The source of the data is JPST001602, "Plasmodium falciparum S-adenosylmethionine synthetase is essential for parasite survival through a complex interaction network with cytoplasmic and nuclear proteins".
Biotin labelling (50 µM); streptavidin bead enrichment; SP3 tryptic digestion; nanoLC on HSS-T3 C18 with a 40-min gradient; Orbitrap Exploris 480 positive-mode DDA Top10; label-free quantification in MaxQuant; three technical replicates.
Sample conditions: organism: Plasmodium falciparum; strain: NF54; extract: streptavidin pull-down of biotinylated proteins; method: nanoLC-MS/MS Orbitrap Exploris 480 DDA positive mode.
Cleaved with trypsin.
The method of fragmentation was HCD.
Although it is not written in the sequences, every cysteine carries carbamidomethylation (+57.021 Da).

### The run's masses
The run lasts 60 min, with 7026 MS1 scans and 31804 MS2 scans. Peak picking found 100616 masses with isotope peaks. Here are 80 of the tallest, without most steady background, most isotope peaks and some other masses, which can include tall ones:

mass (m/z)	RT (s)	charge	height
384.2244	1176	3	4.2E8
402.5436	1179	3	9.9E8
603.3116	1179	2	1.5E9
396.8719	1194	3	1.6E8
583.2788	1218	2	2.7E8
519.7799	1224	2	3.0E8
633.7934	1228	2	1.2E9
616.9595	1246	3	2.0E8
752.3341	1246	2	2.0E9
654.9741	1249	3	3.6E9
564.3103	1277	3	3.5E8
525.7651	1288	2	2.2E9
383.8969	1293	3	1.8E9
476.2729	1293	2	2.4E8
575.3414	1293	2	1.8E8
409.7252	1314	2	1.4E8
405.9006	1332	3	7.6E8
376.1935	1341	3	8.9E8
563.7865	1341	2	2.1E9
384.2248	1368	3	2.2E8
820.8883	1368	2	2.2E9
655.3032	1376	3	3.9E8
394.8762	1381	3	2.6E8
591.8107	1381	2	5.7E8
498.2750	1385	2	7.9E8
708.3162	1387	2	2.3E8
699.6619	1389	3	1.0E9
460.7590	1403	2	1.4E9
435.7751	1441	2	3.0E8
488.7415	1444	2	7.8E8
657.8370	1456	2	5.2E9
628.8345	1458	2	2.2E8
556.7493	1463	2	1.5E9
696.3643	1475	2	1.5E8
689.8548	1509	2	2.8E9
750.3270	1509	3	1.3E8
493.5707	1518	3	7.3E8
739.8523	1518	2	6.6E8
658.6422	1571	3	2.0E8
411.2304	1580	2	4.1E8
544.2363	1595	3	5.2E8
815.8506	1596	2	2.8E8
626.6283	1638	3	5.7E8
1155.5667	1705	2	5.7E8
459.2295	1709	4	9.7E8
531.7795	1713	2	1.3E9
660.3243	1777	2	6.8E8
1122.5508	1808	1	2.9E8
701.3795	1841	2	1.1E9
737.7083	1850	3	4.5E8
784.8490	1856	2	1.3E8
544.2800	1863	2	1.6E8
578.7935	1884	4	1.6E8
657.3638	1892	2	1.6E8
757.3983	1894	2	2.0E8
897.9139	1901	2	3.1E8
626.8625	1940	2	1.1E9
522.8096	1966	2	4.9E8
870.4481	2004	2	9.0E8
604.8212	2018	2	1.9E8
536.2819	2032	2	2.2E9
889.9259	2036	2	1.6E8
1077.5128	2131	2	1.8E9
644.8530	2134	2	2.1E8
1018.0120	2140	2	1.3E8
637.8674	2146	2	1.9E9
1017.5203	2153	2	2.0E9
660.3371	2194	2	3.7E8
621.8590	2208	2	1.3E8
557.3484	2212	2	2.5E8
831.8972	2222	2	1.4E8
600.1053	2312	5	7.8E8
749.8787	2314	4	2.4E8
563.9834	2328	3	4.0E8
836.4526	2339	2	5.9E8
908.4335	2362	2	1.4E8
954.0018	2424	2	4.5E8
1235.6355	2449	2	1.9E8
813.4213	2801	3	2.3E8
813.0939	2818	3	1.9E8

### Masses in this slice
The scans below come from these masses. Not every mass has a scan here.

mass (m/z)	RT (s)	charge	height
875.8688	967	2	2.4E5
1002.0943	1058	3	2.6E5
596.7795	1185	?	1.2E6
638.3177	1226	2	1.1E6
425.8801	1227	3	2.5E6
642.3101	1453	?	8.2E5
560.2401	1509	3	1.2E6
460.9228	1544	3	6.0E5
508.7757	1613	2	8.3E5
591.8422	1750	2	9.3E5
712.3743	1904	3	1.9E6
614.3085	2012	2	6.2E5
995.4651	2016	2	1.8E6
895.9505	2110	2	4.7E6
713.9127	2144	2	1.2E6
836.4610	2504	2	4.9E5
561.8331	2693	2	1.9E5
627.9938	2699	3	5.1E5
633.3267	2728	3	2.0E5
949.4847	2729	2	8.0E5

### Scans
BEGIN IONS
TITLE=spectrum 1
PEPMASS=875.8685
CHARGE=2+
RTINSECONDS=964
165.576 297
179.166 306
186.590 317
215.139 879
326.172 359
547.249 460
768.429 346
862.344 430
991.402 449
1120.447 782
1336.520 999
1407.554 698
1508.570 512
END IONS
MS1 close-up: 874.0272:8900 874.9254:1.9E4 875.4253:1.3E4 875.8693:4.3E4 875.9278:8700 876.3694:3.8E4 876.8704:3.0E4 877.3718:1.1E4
Assignment: EITASEEEEGEGEGER - highly likely
Matched peaks: a2+ at 215.139, b3-H2O+ at 326.172, y5+ at 547.249, y9+ at 991.402, y10+ at 1120.447, y12+ at 1336.520, y13+ at 1407.554

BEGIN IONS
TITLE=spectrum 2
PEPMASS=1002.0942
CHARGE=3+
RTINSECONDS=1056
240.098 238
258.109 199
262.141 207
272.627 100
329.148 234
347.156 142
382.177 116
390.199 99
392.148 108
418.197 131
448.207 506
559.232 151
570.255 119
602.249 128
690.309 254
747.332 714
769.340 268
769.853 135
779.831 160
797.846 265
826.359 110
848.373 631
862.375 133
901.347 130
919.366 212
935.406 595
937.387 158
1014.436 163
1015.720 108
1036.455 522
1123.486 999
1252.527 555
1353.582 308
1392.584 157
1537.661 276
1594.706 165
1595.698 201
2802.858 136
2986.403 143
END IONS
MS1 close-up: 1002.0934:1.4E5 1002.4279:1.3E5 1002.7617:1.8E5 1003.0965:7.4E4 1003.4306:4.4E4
Assignment: STSAASTSDELSGSEGPSTESTSTGNQGEDK - about even / STSAASTSDEISGSEGPSTESTSTGNQGEDK - about even
Matched peaks under the best match: b3-H2O+ at 258.109, y2+ at 262.141, b4-H2O+ at 329.148, b4+ at 347.156, a5+ at 390.199, b5+ at 418.197, y4+ at 448.207, y5-NH3+ at 559.232, y6+ at 690.309, y7+ at 747.332, y15++ at 769.340, y16++ at 797.846, y8+ at 848.373, y17++ at 862.375, b10-H2O+ at 919.366, y9+ at 935.406, b10+ at 937.387, y10+ at 1036.455, y11+ at 1123.486, y12+ at 1252.527, y13+ at 1353.582, b15-H2O+ at 1392.584, y15+ at 1537.661, y16+ at 1594.706, y16+ isotope at 1595.698

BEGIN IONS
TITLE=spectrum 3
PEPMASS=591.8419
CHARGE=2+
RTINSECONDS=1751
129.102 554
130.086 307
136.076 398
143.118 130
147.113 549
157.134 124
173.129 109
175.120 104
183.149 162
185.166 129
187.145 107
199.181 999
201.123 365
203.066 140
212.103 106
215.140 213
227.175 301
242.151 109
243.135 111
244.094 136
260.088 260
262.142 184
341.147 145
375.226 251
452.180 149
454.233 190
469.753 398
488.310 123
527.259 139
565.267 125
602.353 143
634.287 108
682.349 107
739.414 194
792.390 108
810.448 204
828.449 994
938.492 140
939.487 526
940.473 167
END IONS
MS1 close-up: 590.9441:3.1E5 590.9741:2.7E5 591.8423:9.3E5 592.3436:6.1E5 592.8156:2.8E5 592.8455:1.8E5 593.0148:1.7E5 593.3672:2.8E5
Assignment: LIQPNEILDK - almost certain
Matched peaks: y1-H2O+ at 129.102, y1-NH3+ at 130.086, y1+ at 147.113, a2+ at 199.181, internal PN at 212.103, internal EI-CO at 215.140, b2+ at 227.175, internal IQ at 242.151, internal EI at 243.135, internal NE at 244.094, y2+ at 262.142, internal PNE at 341.147, y3+ at 375.226, internal PNEI at 454.233, y8-H2O++ at 469.753, y4+ at 488.310, y7-H2O+ at 810.448, y7+ at 828.449, y8-H2O+ at 938.492, y8-NH3+ at 939.487

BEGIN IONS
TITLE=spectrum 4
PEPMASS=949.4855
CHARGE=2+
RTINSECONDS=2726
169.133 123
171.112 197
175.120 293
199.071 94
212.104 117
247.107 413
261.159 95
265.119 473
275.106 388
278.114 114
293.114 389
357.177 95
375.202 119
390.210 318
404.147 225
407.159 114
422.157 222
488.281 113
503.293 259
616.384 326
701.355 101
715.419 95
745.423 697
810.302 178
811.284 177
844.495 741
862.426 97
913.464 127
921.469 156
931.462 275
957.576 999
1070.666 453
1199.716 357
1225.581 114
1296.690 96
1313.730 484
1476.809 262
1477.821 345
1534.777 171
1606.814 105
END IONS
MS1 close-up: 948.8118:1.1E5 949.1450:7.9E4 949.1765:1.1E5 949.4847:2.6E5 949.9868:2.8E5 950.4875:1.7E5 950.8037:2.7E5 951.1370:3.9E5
Assignment: EYEYNELLVELLTNR - almost certain
Matched peaks: y1+ at 175.120, a2+ at 265.119, b2-H2O+ at 275.106, internal YN at 278.114, b2+ at 293.114, internal NEL at 357.177, y3+ at 390.210, b3-H2O+ at 404.147, internal EYN at 407.159, b3+ at 422.157, y4+ at 503.293, y5+ at 616.384, y6+ at 745.423, b6-H2O+ at 810.302, b6-NH3+ at 811.284, y7+ at 844.495, y8+ at 957.576, y9+ at 1070.666, y10+ at 1199.716, y11+ at 1313.730, y12+ at 1476.809, y12+ isotope at 1477.821

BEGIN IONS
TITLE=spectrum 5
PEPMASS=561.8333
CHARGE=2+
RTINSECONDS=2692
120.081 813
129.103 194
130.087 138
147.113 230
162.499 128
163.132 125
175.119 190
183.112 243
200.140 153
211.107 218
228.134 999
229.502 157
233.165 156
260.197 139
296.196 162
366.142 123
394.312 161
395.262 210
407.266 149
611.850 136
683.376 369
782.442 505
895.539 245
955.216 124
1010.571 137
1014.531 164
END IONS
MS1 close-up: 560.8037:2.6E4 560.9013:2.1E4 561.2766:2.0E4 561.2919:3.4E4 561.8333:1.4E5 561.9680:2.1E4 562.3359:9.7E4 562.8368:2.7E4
Assignment: LNIVEFFIK - almost certain
Matched peaks: imm(F) at 120.081, y1-H2O+ at 129.103, y1-NH3+ at 130.087, y1+ at 147.113, a2+ at 200.140, b2-NH3+ at 211.107, b2+ at 228.134, y2+ at 260.197, y3+ at 407.266, y5+ at 683.376, y6+ at 782.442

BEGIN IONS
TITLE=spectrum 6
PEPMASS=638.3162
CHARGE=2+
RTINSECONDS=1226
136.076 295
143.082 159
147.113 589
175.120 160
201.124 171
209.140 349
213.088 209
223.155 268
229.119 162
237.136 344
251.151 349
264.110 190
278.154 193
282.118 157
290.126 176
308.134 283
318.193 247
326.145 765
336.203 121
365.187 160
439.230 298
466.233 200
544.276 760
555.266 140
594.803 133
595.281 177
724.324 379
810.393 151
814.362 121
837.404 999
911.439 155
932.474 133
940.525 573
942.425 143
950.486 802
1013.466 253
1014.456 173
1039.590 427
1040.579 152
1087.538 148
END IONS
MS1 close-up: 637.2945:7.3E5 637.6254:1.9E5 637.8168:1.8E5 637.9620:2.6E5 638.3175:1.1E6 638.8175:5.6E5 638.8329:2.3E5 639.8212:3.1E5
Assignment: STHLLEETSMK - almost certain
Matched peaks: y1+ at 147.113, internal HL-CO at 223.155, internal HL at 251.151, y2+ at 278.154, b3-H2O+ at 308.134, b3+ at 326.145, y3+ at 365.187, b4+ at 439.230, y4+ at 466.233, y9++ at 544.276, y10++ at 594.803, y5+ at 595.281, y6+ at 724.324, b7+ at 810.393, y7+ at 837.404, b8+ at 911.439, y8-H2O+ at 932.474, y8+ at 950.486, y9+ at 1087.538

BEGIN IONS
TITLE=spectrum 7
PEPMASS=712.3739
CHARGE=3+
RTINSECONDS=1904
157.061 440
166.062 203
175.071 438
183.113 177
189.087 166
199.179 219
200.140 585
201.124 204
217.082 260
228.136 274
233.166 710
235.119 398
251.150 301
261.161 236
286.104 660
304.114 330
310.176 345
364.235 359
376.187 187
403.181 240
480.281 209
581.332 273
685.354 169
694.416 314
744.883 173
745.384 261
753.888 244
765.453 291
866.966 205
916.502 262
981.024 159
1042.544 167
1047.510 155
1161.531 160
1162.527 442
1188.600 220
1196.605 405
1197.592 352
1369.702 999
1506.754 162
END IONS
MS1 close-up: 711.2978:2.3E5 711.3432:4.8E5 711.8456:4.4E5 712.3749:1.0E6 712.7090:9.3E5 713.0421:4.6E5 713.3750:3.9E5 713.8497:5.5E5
Assignment: SSEVIIHPETNYALTGLYK - almost certain
Matched peaks: b2-H2O+ at 157.061, b2+ at 175.071, internal SE-CO at 189.087, internal SE at 217.082, internal HP at 235.119, internal IH at 251.150, b3-H2O+ at 286.104, b3+ at 304.114, y2+ at 310.176, internal IIH at 364.235, b4+ at 403.181, y4+ at 480.281, y5+ at 581.332, y12++ at 685.354, y6+ at 694.416, y13-H2O++ at 744.883, y13-H2O++ isotope at 745.384, y13++ at 753.888, y7+ at 765.453, y15++ at 866.966, y16++ at 916.502, y17++ at 981.024, y9+ at 1042.544, y12+ at 1369.702, y13+ at 1506.754

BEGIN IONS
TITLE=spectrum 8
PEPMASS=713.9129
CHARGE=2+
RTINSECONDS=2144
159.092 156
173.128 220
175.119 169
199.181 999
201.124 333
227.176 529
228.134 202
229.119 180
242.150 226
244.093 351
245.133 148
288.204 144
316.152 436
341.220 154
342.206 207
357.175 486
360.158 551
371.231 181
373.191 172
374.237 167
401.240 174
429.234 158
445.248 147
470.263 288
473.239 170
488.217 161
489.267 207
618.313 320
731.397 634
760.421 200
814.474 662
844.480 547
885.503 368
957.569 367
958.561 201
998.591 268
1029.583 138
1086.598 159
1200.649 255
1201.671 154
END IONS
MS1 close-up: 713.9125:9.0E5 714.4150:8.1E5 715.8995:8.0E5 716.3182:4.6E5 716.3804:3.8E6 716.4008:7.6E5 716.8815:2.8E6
Assignment: LLNELLIEDNIK - almost certain
Matched peaks: a2+ at 199.181, b2+ at 227.176, b3+ at 341.220, internal LNE at 357.175, y3+ at 374.237, b4+ at 470.263, y4+ at 489.267, y5+ at 618.313, y6+ at 731.397, y7+ at 844.480, y8+ at 957.569, y9+ at 1086.598, y10+ at 1200.649

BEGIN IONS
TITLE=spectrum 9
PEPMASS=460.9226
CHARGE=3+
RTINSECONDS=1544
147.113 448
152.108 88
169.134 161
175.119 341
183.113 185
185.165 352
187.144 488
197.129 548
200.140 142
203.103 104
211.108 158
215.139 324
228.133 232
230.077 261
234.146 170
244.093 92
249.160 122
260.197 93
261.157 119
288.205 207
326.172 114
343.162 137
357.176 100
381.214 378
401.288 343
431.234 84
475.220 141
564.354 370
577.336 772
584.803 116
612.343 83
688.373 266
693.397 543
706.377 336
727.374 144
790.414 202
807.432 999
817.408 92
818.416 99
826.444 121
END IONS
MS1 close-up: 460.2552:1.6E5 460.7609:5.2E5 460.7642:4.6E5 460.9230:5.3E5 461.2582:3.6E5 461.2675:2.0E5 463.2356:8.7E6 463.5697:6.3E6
Assignment: VLDNLVDHTINK - highly likely
Matched peaks: y1+ at 147.113, a2+ at 185.165, y2+ at 261.157, y10++ at 584.803, y5+ at 612.343, y6+ at 727.374, y7+ at 826.444

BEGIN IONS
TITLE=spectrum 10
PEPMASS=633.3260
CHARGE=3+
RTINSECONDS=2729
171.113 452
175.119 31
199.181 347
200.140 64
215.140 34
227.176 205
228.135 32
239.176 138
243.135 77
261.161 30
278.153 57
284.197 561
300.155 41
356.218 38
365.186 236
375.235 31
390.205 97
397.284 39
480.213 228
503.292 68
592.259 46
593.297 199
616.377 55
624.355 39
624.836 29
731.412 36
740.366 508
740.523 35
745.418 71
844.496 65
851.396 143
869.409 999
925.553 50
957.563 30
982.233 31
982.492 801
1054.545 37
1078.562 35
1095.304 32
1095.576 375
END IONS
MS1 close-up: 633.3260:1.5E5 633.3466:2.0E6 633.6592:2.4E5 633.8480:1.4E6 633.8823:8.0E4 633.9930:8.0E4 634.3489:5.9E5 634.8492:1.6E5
The same neutral mass as scan 4, at another charge and at about the same time. Shared peaks include scan 4's y1+, y3+, y4+, y5+, y6+, y7+ and y8+.
Assignment: EYEYNELLVELLTNR - highly likely
Matched peaks: y1+ at 175.119, y3+ at 390.205, y4+ at 503.292, y5+ at 616.377, y6+ at 745.418, y7+ at 844.496, y8+ at 957.563
Probable co-eluting peptide: GILLEFLDSMK [z=2] - b2+ at 171.113, y2+ at 278.153, b3+ at 284.197, y3+ at 365.186, y4+ at 480.213, y5+ at 593.297, y6+ at 740.366, y7+ at 869.409, y8+ at 982.492, y9+ at 1095.576

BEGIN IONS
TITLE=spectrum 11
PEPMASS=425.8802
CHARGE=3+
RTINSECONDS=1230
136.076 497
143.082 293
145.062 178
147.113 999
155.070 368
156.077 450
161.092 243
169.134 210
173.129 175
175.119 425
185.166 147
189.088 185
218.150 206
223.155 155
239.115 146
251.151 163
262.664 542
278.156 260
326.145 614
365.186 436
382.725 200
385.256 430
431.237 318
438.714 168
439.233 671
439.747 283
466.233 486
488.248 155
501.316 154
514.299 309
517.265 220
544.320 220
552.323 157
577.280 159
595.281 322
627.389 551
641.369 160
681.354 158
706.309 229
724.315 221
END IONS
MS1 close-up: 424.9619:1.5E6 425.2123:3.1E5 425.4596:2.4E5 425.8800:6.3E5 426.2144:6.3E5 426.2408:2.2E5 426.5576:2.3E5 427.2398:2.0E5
The same neutral mass as scan 6, in a different charge state and at about the same time. Recurring here: that scan's b3+, b4+, y1+, y2+, y3+, y4+, y5+ and y6+.
Assignment: STHLLEETSMK - almost certain
Matched peaks: y1+ at 147.113, a2+ at 161.092, b2+ at 189.088, internal HL-CO at 223.155, internal TH at 239.115, internal HL at 251.151, y2+ at 278.156, b3+ at 326.145, y3+ at 365.186, b4+ at 439.233, y4+ at 466.233, b5+ at 552.323, y5+ at 595.281, b6+ at 681.354, y6-H2O+ at 706.309, y6+ at 724.315

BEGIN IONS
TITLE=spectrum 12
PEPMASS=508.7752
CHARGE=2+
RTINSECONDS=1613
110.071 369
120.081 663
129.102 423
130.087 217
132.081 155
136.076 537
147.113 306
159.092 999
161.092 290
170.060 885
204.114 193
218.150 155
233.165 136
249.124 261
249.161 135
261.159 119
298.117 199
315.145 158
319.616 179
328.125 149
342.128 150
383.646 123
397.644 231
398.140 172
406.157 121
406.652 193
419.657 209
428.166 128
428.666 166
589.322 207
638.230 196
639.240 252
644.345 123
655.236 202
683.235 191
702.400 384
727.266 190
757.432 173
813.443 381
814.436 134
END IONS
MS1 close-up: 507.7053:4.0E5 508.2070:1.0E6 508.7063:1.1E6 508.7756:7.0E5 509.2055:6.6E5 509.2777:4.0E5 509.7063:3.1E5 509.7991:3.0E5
Assignment: WQIIEEAK - almost certain
Matched peaks: y1-H2O+ at 129.102, y1-NH3+ at 130.087, y1+ at 147.113, imm(W) at 159.092, y2+ at 218.150, b2-NH3+ at 298.117, b2+ at 315.145, y5+ at 589.322, y6+ at 702.400, y7-NH3+ at 813.443

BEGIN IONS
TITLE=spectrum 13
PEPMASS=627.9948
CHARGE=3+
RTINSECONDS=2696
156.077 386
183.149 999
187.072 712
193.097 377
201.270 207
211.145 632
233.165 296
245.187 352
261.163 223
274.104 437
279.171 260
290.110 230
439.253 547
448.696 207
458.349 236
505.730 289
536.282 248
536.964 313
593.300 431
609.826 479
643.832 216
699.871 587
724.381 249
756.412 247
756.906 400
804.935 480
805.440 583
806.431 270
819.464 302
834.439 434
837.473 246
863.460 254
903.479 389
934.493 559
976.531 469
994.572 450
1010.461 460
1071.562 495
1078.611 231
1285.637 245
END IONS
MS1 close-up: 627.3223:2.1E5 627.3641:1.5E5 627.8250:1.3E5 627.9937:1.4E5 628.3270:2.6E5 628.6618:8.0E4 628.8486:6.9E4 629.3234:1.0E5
Assignment: SGEPLIDVHDLISDMIK - almost certain
Matched peaks: b3+ at 274.104, internal PLID at 439.253, y9++ at 536.282, y14+++ at 536.964, y5+ at 593.300, y12++ at 699.871, y13++ at 756.412, y14++ at 804.935, y14++ isotope at 805.440, y7+ at 819.464, y8+ at 934.493, y9+ at 1071.562, y11+ at 1285.637

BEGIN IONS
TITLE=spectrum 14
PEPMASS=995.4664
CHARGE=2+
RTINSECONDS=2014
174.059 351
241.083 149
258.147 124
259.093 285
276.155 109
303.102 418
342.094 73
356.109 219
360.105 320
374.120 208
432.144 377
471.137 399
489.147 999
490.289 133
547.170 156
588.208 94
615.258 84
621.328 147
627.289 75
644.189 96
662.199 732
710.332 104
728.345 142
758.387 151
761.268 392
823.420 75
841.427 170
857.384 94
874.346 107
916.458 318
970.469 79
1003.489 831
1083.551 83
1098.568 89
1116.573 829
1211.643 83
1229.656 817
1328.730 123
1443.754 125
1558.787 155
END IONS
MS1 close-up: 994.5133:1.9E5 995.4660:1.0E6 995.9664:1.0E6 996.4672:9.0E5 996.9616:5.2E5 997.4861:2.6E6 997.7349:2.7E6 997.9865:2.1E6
Assignment: [Acetyl]-MEEDDVIISGTHMTIEK - almost certain
Matched peaks: b1+ at 174.059, internal EE-H2O at 241.083, y2-H2O+ at 258.147, internal EE at 259.093, y2+ at 276.155, b2+ at 303.102, internal EDD-H2O at 342.094, internal EED-H2O at 356.109, internal EDD at 360.105, internal EED at 374.120, b3+ at 432.144, internal EEDD at 489.147, y4+ at 490.289, b4+ at 547.170, y5+ at 621.328, b5-H2O+ at 644.189, b5+ at 662.199, y6+ at 758.387, b6+ at 761.268, y7-H2O+ at 841.427, b7+ at 874.346, y8+ at 916.458, y9+ at 1003.489, y10-H2O+ at 1098.568, y10+ at 1116.573, y11-H2O+ at 1211.643, y11+ at 1229.656, y12+ at 1328.730, y13+ at 1443.754, y14+ at 1558.787

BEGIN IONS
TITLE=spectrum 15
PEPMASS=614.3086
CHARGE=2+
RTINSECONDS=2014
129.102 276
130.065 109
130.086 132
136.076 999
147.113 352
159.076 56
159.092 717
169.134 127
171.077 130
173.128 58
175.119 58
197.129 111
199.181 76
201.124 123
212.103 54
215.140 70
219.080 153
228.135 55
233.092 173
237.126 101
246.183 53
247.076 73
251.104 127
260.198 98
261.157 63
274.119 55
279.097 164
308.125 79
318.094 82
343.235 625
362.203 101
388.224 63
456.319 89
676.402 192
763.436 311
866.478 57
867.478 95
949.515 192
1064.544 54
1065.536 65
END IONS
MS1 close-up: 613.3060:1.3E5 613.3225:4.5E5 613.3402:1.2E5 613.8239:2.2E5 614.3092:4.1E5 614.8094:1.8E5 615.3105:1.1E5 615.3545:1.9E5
Assignment: YDWSGYLPVK - almost certain
Matched peaks: y1-H2O+ at 129.102, y1-NH3+ at 130.086, imm(Y) at 136.076, y1+ at 147.113, imm(W) at 159.092, internal PV-CO at 169.134, internal PV at 197.129, y2+ at 246.183, a2+ at 251.104, internal WS at 274.119, b2+ at 279.097, internal SGY at 308.125, y3+ at 343.235, y4+ at 456.319, y6+ at 676.402, y7+ at 763.436, y8+ at 949.515, y9+ at 1064.544

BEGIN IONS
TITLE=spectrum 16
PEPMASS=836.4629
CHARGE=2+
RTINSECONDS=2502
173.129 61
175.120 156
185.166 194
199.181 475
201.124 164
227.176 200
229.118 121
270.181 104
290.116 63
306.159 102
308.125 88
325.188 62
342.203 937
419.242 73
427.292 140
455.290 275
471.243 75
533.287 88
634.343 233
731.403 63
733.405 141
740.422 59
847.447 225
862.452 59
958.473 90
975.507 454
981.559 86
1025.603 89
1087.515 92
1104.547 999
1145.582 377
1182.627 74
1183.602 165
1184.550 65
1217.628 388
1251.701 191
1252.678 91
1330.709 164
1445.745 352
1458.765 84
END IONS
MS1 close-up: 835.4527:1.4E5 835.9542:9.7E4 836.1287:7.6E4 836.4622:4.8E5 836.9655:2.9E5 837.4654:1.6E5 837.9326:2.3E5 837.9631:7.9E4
Assignment: LIDLLEQNVTNLMR - almost certain
Matched peaks: internal VT-CO at 173.129, y1+ at 175.120, a2+ at 199.181, internal VT at 201.124, b2+ at 227.176, internal ID at 229.118, y2+ at 306.159, b3+ at 342.203, y3+ at 419.242, a4+ at 427.292, b4+ at 455.290, internal DLLE at 471.243, y4+ at 533.287, y6+ at 733.405, y7+ at 847.447, y8-NH3+ at 958.473, y8+ at 975.507, y9-NH3+ at 1087.515, y9+ at 1104.547, y10+ at 1217.628, y11+ at 1330.709, y12+ at 1445.745

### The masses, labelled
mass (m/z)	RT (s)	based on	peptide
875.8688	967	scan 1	EITASEEEEGEGEGER
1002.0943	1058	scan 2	STSAASTSDELSGSEGPSTESTSTGNQGEDK (I or L uncertain)
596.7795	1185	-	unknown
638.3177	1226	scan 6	STHLLEETSMK
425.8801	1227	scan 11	STHLLEETSMK
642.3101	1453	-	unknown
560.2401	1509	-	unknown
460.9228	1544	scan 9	VLDNLVDHTINK
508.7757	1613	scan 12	WQIIEEAK
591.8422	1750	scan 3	LIQPNEILDK
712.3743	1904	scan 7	SSEVIIHPETNYALTGLYK
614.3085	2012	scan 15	YDWSGYLPVK
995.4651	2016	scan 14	[Acetyl]-MEEDDVIISGTHMTIEK
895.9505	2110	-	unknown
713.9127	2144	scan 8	LLNELLIEDNIK
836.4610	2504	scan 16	LIDLLEQNVTNLMR
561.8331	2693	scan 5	LNIVEFFIK
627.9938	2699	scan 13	SGEPLIDVHDLISDMIK
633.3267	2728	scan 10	EYEYNELLVELLTNR
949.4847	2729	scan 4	EYEYNELLVELLTNR